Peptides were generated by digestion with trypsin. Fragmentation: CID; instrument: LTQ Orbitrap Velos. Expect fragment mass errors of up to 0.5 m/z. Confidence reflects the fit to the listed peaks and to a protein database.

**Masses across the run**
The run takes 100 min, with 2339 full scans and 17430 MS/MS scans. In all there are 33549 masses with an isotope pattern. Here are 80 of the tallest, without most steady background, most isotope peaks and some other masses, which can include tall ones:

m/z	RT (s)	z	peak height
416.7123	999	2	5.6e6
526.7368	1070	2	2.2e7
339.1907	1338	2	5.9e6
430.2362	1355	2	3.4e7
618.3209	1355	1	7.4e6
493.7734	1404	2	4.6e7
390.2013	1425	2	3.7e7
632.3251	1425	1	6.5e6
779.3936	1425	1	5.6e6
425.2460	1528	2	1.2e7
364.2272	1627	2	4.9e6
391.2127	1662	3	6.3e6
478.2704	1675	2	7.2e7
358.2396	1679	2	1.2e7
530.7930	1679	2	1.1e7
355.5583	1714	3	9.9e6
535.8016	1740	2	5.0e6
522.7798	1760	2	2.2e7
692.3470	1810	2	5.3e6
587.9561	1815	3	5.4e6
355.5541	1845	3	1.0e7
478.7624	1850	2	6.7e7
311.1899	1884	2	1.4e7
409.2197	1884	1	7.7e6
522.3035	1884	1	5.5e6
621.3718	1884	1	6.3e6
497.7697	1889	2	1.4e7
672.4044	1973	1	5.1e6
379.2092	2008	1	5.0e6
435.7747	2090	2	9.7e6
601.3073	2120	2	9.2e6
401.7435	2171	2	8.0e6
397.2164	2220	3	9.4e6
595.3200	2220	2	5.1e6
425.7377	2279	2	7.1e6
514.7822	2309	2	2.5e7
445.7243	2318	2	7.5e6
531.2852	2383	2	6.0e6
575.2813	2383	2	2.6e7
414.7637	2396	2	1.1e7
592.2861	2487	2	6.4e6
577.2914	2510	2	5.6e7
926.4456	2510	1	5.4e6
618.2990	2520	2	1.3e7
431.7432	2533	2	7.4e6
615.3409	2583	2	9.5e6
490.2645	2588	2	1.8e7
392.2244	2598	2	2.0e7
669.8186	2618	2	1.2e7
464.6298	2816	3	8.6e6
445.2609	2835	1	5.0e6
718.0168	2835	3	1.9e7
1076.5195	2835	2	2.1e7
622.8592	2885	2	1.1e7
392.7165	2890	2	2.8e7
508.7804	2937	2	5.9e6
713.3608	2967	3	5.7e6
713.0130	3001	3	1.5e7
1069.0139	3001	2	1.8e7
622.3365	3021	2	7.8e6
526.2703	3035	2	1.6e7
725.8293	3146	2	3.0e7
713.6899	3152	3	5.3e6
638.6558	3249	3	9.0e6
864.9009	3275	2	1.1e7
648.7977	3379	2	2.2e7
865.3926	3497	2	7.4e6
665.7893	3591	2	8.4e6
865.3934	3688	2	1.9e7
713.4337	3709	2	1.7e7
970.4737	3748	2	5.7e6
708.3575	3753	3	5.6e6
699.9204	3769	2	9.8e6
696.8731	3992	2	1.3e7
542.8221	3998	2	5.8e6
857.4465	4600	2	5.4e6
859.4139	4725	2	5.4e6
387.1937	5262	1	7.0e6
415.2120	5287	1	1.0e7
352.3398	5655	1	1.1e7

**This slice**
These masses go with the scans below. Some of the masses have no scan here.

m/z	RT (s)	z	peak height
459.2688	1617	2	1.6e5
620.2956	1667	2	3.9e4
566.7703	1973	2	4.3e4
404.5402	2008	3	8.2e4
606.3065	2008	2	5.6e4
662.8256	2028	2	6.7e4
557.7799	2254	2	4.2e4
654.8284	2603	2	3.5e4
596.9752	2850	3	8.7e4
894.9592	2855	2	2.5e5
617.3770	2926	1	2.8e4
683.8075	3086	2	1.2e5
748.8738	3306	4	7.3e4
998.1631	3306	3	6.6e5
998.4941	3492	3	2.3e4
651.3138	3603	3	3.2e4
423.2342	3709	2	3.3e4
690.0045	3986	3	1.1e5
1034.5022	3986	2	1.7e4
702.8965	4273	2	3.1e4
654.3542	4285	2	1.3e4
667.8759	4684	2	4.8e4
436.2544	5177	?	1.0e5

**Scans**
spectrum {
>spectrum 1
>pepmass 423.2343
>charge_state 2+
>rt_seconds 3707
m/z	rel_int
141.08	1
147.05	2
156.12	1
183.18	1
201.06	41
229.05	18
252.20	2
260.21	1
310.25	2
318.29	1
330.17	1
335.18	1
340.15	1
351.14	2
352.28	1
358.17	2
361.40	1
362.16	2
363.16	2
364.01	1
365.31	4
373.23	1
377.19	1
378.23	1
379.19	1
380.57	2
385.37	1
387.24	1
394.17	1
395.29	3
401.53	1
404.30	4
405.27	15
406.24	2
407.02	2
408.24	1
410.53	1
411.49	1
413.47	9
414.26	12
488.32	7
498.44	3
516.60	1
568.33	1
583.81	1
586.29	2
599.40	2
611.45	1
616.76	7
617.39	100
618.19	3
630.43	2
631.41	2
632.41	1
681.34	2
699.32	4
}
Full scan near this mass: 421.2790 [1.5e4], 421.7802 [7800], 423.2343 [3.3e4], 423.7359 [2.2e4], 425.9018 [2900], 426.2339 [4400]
Fragment ions: 147.05 = y1, 488.32 = y4, 617.39 = y5, 229.05 = b2, 586.29 = b5, 699.32 = b6, 681.34 = b6-H2O, 201.06 = a2, 414.26 = precursor-H2O^2, 618.19 = y5 iso1
Peptide matches:
  DIEN[+0.9840]LIK (secure)

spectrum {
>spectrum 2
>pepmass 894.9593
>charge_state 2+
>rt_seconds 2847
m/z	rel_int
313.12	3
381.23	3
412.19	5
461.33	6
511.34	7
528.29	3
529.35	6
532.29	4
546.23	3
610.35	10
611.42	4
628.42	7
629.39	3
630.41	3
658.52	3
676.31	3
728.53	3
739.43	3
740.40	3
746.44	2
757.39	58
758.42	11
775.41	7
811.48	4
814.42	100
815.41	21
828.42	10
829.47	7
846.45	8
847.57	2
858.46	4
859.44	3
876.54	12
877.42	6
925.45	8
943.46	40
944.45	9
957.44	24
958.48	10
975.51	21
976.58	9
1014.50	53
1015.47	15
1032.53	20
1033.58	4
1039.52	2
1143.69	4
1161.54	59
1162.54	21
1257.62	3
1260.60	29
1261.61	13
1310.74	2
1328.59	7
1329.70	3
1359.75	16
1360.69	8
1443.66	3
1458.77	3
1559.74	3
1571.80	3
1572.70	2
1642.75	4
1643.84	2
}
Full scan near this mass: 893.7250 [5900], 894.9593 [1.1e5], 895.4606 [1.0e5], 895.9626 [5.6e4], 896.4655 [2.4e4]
Fragment ions: 461.33 = y4, 532.29 = y5, 757.39 = y7, 814.42 = y8, 943.46 = y9, 1014.50 = y10, 1161.54 = y11, 1260.60 = y12, 1359.75 = y13, 1458.77 = y14, 1559.74 = y15, 529.35 = b5, 628.42 = b6, 775.41 = b7, 846.45 = b8, 975.51 = b9, 1032.53 = b10, 1257.62 = b12, 1328.59 = b13, 1443.66 = b14, 1571.80 = b15, 1642.75 = b16, 739.43 = y7-H2O, 925.45 = y9-H2O, 1143.69 = y11-H2O, 313.12 = b3-H2O, 412.19 = b4-H2O, 511.34 = b5-H2O, 610.35 = b6-H2O, 828.42 = b8-H2O, 957.44 = b9-H2O, 1310.74 = b13-H2O, 629.39 = b6 iso1, 815.41 = y8 iso1, 847.57 = b8 iso1, 944.45 = y9 iso1, 976.58 = b9 iso1, 1033.58 = b10 iso1, 1162.54 = y11 iso1, 1261.61 = y12 iso1, 1329.70 = b13 iso1, 1360.69 = y13 iso1, 1572.70 = b15 iso1, 1643.84 = b16 iso1
Peptide matches:
  TQTVVVFAEGPQADQAK (secure)

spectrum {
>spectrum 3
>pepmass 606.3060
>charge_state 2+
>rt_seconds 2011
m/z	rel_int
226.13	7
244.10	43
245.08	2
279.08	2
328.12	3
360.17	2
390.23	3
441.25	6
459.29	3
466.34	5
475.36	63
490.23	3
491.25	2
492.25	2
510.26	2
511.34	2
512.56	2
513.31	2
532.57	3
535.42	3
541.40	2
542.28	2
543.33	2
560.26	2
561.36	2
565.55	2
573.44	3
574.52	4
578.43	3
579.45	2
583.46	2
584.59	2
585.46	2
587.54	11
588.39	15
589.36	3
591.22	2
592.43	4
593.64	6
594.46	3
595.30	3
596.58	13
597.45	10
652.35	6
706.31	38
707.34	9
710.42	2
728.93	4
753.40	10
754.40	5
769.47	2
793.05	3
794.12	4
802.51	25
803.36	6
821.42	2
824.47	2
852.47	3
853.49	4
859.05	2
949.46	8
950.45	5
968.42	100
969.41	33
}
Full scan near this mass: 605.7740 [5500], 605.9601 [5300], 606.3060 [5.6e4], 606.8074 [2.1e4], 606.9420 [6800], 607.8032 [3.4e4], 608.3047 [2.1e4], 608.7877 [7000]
Fragment ions: 244.10 = y2, 652.35 = y6, 753.40 = y7, 852.47 = y8, 949.46 = y9, 475.36 = y9^2, 360.17 = b3, 459.29 = b4, 560.26 = b5, 754.40 = b7, 853.49 = b8, 968.42 = b9, 226.13 = y2-H2O, 969.41 = b9 iso1
Peptide matches:
  FDPVTGHVDPK (secure)

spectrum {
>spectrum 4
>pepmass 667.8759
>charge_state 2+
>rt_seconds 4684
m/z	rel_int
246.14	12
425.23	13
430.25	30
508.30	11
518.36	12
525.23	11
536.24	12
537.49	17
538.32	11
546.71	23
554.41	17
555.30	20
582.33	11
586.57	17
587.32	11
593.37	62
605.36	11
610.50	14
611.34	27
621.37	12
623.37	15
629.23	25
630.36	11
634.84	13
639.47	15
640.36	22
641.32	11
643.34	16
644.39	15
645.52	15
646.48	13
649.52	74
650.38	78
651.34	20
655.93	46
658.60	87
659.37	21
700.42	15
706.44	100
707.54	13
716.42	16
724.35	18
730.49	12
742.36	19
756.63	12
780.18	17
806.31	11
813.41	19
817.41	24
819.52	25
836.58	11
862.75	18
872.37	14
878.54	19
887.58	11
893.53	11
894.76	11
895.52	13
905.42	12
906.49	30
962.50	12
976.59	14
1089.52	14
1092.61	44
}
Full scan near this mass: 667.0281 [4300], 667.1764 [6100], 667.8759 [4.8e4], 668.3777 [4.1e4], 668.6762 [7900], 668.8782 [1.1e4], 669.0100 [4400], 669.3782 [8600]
Fragment ions: 246.14 = y2, 430.25 = y4, 593.37 = y5, 706.44 = y6, 819.52 = y7, 906.49 = y8, 1092.61 = y9, 629.23 = b5, 742.36 = b6, 905.42 = b7, 976.59 = b8, 1089.52 = b9, 724.35 = b6-H2O, 611.34 = b5-H2O or y10^2, 658.60 = precursor-H2O^2, 630.36 = b5 iso1, 707.54 = y6 iso1
Peptide matches:
  LEWSILYALAR (secure)

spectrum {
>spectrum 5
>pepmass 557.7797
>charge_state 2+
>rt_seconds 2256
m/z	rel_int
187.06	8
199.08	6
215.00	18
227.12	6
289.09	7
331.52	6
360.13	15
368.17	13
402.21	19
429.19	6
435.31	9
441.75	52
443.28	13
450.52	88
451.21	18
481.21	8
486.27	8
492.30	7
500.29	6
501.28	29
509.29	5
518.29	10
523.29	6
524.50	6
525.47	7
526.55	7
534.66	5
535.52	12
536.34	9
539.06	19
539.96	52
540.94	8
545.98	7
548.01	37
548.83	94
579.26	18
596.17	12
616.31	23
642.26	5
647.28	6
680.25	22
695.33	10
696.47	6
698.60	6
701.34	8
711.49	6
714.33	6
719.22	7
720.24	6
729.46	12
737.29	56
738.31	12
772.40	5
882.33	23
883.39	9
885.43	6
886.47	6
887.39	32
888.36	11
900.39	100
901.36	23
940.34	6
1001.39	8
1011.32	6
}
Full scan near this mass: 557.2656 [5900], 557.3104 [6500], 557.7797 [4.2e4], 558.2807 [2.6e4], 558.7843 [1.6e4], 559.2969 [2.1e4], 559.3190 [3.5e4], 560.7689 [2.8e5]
Fragment ions: 579.26 = y4, 680.25 = y5, 737.29 = y6, 900.39 = y7, 450.52 = y7^2, 1001.39 = y8, 501.28 = y8^2, 215.00 = b2, 435.31 = b4, 940.34 = b8, 719.22 = y6-H2O, 882.33 = y7-H2O, 441.75 = y7-H2O^2, 360.13 = b3-H2O, 518.29 = b5-H2O, 647.28 = b6-H2O, 187.06 = a2, 548.83 = precursor-H2O^2, 738.31 = y6 iso1, 901.36 = y7 iso1
Peptide matches:
  LTYGTEFQR (secure)

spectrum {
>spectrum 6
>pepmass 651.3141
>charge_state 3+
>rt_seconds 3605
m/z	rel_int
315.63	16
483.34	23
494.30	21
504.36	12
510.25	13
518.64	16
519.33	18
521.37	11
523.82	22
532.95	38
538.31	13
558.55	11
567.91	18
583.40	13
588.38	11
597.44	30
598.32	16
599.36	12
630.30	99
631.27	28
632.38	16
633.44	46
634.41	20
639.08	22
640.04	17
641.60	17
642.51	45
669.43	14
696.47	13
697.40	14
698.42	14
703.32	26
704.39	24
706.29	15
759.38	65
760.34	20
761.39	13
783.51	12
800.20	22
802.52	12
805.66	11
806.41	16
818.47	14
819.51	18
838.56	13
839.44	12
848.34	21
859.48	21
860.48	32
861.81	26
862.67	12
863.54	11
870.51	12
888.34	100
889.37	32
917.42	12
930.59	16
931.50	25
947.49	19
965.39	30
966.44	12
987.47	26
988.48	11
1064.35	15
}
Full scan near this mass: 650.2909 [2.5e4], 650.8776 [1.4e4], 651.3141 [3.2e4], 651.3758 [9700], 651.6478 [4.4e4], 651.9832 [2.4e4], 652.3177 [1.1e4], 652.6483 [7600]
Fragment ions: 630.30 = y5, 759.38 = y6, 888.34 = y7, 987.47 = y8, 494.30 = y8^2, 567.91 = y9^2, 819.51 = y13^2, 848.34 = y14^2, 818.47 = b7, 965.39 = b8, 483.34 = b8^2, 532.95 = b9^2, 597.44 = b10^2, 538.31 = b5-H2O, 588.38 = b10-H2O^2, 631.27 = y5 iso1, 760.34 = y6 iso1, 889.37 = y7 iso1, 966.44 = b8 iso1, 988.48 = y8 iso1
Peptide matches:
  EKGLQDFFVEEPQEEK (secure)

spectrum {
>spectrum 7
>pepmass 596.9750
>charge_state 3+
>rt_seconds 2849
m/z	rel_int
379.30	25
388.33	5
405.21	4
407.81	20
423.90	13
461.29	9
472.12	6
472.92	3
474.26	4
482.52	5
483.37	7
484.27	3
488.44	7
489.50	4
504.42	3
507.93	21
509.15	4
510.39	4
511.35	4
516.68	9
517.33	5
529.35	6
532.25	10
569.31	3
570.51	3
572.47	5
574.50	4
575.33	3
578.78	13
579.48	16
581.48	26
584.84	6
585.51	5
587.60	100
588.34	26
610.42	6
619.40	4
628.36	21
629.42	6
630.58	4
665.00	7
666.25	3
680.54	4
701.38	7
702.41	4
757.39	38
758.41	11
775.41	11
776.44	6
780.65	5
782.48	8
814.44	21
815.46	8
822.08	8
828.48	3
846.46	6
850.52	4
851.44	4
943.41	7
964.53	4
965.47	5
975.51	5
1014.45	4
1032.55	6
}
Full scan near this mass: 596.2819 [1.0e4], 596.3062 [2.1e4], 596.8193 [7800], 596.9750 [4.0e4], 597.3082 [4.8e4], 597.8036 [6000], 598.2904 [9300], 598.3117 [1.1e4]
Same neutral mass as scan 2, in a different charge state and at about the same time. Shared peaks include scan 2's b9, b10, y4, y5, y7, y8, y9 and y10.
Fragment ions: 461.29 = y4, 532.25 = y5, 757.39 = y7, 379.30 = y7^2, 814.44 = y8, 407.81 = y8^2, 943.41 = y9, 1014.45 = y10, 581.48 = y11^2, 529.35 = b5, 628.36 = b6, 775.41 = b7, 846.46 = b8, 423.90 = b8^2, 975.51 = b9, 1032.55 = b10, 516.68 = b10^2, 822.08 = b16^2, 828.48 = b8-H2O, 507.93 = y10^2 or b10-H2O^2, 776.44 = b7 iso1, 815.46 = y8 iso1
Peptide matches:
  TQTVVVFAEGPQADQAK (secure)

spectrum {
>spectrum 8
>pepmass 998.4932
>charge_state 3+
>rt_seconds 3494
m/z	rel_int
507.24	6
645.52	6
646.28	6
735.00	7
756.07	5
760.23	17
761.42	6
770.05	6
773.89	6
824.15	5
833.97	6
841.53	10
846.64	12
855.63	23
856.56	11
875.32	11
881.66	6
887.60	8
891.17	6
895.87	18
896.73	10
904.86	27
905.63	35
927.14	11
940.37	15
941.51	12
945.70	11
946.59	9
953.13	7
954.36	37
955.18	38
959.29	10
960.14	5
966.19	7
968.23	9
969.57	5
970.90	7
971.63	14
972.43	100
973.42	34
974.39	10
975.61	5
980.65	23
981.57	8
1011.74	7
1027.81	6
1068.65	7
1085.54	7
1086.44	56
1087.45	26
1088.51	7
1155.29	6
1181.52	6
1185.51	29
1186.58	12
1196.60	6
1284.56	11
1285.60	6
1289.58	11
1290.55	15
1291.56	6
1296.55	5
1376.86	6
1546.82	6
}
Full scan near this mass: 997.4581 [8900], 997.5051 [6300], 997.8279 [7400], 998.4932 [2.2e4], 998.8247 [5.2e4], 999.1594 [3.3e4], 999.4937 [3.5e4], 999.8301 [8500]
Fragment ions: 760.23 = y6, 875.32 = y7, 972.43 = y8, 1086.44 = y9, 1185.51 = y10, 1284.56 = y11, 1155.29 = y20^2, 1376.86 = y25^2, 841.53 = b8, 940.37 = b9, 1181.52 = b12, 1546.82 = b15, 773.89 = b15^2, 855.63 = b16^2, 904.86 = b17^2, 954.36 = b18^2, 1011.74 = b19^2, 1296.55 = b24^2, 895.87 = b17-H2O^2, 945.70 = b18-H2O^2, 761.42 = y6 iso1, 973.42 = y8 iso1, 1087.45 = y9 iso1, 1186.58 = y10 iso1, 1285.60 = y11 iso1
Peptide matches:
  LQSGDALRVPSGTTYYVVNPDNN[+0.9840]ENLR (uncertain)
  LQSGDALRVPSGTTYYVVNPDN[+0.9840]NENLR (outside chance)
  LQSGDALRVPSGTTYYVVNPDNNEN[+0.9840]LR (outside chance)

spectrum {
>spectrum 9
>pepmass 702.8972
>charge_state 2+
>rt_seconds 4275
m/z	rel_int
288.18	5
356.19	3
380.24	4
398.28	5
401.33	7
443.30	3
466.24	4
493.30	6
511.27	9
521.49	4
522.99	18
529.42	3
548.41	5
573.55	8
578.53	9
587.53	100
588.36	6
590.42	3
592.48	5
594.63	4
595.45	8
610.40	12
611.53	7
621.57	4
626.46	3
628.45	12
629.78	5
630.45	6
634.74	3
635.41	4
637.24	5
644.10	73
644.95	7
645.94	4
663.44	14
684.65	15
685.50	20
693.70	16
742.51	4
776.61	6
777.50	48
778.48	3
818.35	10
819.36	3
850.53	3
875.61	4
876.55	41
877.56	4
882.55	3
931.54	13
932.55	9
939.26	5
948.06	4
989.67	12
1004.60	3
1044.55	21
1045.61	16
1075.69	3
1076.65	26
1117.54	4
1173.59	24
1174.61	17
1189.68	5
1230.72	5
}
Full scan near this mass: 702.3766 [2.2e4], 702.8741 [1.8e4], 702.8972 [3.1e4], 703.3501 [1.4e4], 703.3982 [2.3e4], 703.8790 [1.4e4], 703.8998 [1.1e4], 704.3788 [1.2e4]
Fragment ions: 288.18 = y2, 401.33 = y3, 548.41 = y4, 663.44 = y5, 777.50 = y6, 876.55 = y7, 989.67 = y8, 1076.65 = y9, 1189.68 = y10, 595.45 = y10^2, 529.42 = b5, 628.45 = b6, 742.51 = b7, 1004.60 = b9, 1117.54 = b10, 1230.72 = b11, 398.28 = b4-H2O, 511.27 = b5-H2O, 610.40 = b6-H2O, 693.70 = precursor-H2O^2, 778.48 = y6 iso1, 877.56 = y7 iso1
Peptide matches:
  NTLSLVNN[+0.9840]FIIR (secure)

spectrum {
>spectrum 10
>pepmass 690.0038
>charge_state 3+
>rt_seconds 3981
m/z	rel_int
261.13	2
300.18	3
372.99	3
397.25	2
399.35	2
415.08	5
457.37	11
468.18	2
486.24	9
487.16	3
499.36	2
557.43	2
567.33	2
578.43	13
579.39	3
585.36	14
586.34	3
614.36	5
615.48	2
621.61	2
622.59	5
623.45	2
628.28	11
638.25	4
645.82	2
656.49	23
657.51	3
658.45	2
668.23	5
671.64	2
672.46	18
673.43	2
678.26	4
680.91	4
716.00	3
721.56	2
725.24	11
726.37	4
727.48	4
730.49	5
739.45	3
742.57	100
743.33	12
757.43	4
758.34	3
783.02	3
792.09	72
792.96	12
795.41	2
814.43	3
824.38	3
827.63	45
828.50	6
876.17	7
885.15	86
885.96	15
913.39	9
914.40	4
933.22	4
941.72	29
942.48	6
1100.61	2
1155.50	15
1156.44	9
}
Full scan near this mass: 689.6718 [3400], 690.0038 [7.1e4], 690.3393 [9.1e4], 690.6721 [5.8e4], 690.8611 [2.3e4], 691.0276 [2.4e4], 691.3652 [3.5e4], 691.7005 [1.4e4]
Fragment ions: 261.13 = y2, 638.25 = y5, 725.24 = y6, 824.38 = y7, 1155.50 = y10, 578.43 = y10^2, 656.49 = y11^2, 742.57 = y13^2, 792.09 = y14^2, 827.63 = y15^2, 885.15 = y16^2, 941.72 = y17^2, 628.28 = y17^3, 300.18 = b3, 415.08 = b4, 585.36 = b6, 757.43 = b8, 913.39 = b9, 457.37 = b9^2, 672.46 = b13^2, 716.00 = b14^2, 468.18 = b5-H2O, 567.33 = b6-H2O, 668.23 = b7-H2O, 486.24 = b5 or y8^2, 586.34 = b6 iso1, 726.37 = y6 iso1, 914.40 = b9 iso1, 1156.44 = y10 iso1
Peptide matches:
  DALDAVTARPSFVSFDDNK (secure)

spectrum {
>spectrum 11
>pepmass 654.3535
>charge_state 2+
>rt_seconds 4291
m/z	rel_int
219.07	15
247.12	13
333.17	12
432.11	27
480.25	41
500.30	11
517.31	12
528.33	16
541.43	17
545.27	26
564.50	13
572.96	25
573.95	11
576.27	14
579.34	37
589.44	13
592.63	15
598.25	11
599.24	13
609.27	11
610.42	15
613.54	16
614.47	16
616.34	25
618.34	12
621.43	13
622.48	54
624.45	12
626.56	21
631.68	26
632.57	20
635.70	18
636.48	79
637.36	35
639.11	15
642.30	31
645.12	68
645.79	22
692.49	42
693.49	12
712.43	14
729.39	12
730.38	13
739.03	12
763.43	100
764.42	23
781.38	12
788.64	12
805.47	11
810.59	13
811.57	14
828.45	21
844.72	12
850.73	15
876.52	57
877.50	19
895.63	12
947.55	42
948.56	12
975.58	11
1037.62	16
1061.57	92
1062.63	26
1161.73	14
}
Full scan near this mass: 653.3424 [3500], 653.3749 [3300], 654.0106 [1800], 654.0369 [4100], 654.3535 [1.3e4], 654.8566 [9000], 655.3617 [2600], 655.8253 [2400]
Fragment ions: 480.25 = y4, 579.34 = y5, 692.49 = y6, 763.43 = y7, 876.52 = y8, 947.55 = y9, 1061.57 = y10, 247.12 = b2, 432.11 = b4, 545.27 = b5, 616.34 = b6, 729.39 = b7, 828.45 = b8, 975.58 = b9, 1161.73 = b11, 528.33 = b5-NH3, 598.25 = b6-H2O, 599.24 = b6-NH3, 712.43 = b7-NH3, 219.07 = a2, 517.31 = a5, 333.17 = y3 or a3, 645.12 = precursor-H2O^2, 693.49 = y6 iso1, 764.42 = y7 iso1, 877.50 = y8 iso1, 948.56 = y9 iso1, 1062.63 = y10 iso1
Peptide matches:
  M[+15.9949]VNALALVFGEK (secure)

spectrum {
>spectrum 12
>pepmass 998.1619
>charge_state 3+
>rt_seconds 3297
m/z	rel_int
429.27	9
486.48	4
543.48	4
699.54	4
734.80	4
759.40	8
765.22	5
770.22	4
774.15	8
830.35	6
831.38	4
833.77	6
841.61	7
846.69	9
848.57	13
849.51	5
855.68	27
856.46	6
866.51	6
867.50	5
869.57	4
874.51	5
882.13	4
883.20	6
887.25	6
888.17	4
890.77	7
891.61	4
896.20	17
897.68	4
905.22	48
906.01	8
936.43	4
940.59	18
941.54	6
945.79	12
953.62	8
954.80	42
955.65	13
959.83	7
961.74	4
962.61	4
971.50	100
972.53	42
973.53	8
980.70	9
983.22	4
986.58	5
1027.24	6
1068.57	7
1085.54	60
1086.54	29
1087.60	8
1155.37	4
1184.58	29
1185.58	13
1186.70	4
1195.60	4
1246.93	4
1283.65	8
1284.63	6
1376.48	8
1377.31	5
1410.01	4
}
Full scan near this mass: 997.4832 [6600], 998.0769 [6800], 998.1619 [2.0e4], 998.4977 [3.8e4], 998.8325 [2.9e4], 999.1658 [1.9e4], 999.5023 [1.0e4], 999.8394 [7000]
Fragment ions: 759.40 = y6, 874.51 = y7, 971.50 = y8, 1085.54 = y9, 1184.58 = y10, 1283.65 = y11, 1027.24 = y18^2, 841.61 = b8, 940.59 = b9, 774.15 = b15^2, 855.68 = b16^2, 905.22 = b17^2, 954.80 = b18^2, 846.69 = b16-H2O^2, 896.20 = b17-H2O^2, 945.79 = b18-H2O^2, 941.54 = b9 iso1, 972.53 = y8 iso1, 1086.54 = y9 iso1, 1185.58 = y10 iso1, 1284.63 = y11 iso1
Peptide matches:
  LQSGDALRVPSGTTYYVVNPDNNENLR (secure)

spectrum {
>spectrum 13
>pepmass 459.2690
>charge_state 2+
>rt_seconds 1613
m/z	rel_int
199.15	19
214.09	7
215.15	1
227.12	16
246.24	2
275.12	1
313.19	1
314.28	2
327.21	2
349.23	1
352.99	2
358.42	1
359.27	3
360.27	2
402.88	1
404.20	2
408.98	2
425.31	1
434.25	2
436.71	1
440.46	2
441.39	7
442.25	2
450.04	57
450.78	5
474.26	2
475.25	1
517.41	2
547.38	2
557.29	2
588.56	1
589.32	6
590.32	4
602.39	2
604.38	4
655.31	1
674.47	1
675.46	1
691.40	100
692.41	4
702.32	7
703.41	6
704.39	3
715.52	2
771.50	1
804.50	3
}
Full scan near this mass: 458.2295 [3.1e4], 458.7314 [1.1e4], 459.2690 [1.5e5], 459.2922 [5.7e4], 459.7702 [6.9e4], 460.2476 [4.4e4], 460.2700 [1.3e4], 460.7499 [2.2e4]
Fragment ions: 604.38 = y5, 691.40 = y6, 804.50 = y7, 227.12 = b2, 199.15 = a2, 450.04 = precursor-H2O^2, 692.41 = y6 iso1
Peptide matches:
  IISSIEQK (secure)

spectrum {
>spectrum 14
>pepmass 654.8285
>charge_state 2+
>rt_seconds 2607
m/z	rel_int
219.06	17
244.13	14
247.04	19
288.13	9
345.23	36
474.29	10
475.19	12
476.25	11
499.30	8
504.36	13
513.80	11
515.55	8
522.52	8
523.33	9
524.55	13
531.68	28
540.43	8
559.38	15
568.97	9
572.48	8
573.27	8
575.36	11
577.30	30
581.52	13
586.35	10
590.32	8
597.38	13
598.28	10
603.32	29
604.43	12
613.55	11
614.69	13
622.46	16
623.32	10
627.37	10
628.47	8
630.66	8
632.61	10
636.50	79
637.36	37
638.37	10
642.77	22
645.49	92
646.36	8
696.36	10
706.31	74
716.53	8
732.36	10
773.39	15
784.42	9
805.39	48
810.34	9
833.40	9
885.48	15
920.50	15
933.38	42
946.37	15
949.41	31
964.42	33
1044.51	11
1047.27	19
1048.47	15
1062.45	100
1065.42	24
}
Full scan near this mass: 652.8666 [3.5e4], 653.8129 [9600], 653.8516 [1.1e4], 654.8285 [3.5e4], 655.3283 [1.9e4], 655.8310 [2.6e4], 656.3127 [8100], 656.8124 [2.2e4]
Fragment ions: 244.13 = y2, 345.23 = y3, 577.30 = y5, 706.31 = y6, 805.39 = y7, 933.38 = y8, 1062.45 = y9, 581.52 = y10^2, 247.04 = b2, 504.36 = b4, 603.32 = b5, 732.36 = b6, 833.40 = b7, 964.42 = b8, 1065.42 = b9, 1044.51 = y9-H2O, 946.37 = b8-H2O, 219.06 = a2, 476.25 = y4 or a4, 645.49 = precursor-H2O^2, 604.43 = b5 iso1
Peptide matches:
  FVEQVETMTPK (secure)

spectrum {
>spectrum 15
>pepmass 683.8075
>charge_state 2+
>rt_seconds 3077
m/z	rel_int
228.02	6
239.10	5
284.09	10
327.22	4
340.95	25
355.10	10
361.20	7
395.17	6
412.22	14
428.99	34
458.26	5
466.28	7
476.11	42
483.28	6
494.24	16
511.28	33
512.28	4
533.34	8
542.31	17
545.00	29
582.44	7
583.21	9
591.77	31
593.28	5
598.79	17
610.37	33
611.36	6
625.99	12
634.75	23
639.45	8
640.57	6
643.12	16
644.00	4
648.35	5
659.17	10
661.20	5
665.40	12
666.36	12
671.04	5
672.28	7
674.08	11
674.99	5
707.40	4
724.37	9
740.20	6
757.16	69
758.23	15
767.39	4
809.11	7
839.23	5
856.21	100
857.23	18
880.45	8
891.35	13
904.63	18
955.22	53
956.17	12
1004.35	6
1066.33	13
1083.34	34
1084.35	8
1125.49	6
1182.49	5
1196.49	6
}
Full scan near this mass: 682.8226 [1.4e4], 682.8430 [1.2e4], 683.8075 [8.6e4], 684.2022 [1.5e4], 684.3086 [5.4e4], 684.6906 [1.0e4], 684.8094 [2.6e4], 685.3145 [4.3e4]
Fragment ions: nothing assigned
Peptide matches: unidentified

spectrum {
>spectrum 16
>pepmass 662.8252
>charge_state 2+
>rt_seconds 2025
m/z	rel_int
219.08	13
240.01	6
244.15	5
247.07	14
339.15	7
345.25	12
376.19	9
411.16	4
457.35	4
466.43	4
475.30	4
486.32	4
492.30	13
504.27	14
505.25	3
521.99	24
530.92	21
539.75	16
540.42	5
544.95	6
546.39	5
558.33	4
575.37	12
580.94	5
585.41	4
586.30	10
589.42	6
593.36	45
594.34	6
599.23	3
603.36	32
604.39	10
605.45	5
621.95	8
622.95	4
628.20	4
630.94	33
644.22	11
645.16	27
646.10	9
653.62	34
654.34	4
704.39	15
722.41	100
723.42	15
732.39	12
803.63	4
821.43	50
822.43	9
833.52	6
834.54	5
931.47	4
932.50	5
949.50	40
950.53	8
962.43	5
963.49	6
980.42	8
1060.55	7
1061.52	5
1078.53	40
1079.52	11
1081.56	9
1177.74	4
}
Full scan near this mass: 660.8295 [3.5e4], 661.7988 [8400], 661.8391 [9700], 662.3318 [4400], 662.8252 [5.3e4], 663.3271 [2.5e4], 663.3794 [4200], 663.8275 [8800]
Against scan 14, the neutral mass is about 15.99 Da heavier. Recurring here: scan 14's b2, b4, b5, b6, b7, y2 and y3. Moved by the same mass: scan 14's b8 to 980.42, b9 to 1081.56, y5 to 593.36, y6 to 722.41, y7 to 821.43.
Fragment ions: 244.15 = y2, 345.25 = y3, 492.30 = y4, 593.36 = y5, 722.41 = y6, 821.43 = y7, 411.16 = y7^2, 949.50 = y8, 1078.53 = y9, 539.75 = y9^2, 1177.74 = y10, 589.42 = y10^2, 247.07 = b2, 376.19 = b3, 504.27 = b4, 603.36 = b5, 732.39 = b6, 833.52 = b7, 980.42 = b8, 1081.56 = b9, 931.47 = y8-H2O, 932.50 = y8-NH3, 1060.55 = y9-H2O, 530.92 = y9-H2O^2, 486.32 = b4-H2O, 585.41 = b5-H2O, 586.30 = b5-NH3, 962.43 = b8-H2O, 963.49 = b8-NH3, 219.08 = a2, 575.37 = a5 or y5-H2O, 704.39 = y6-H2O or a6, 653.62 = precursor-H2O^2, 505.25 = b4 iso1, 594.34 = y5 iso1, 604.39 = b5 iso1, 723.42 = y6 iso1, 822.43 = y7 iso1, 950.53 = y8 iso1, 1079.52 = y9 iso1
Peptide matches:
  FVEQVETM[+15.9949]TPK (secure)

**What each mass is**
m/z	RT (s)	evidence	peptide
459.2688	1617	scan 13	IISSIEQK
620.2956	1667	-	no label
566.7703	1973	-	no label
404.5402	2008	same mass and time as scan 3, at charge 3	FDPVTGHVDPK
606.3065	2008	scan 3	FDPVTGHVDPK
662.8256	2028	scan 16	FVEQVETM[+15.9949]TPK
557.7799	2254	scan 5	LTYGTEFQR
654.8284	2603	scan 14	FVEQVETMTPK
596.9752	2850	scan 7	TQTVVVFAEGPQADQAK
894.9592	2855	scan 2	TQTVVVFAEGPQADQAK
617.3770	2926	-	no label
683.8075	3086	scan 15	no label
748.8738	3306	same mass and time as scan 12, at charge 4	LQSGDALRVPSGTTYYVVNPDNNENLR
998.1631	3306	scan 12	LQSGDALRVPSGTTYYVVNPDNNENLR
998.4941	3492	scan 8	LQSGDALRVPSGTTYYVVNPDNN[+0.9840]ENLR (site uncertain)
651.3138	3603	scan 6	EKGLQDFFVEEPQEEK
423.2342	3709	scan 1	DIEN[+0.9840]LIK
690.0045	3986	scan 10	DALDAVTARPSFVSFDDNK
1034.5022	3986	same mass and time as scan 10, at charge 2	DALDAVTARPSFVSFDDNK
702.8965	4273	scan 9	NTLSLVNN[+0.9840]FIIR
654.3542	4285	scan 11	M[+15.9949]VNALALVFGEK
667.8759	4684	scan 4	LEWSILYALAR
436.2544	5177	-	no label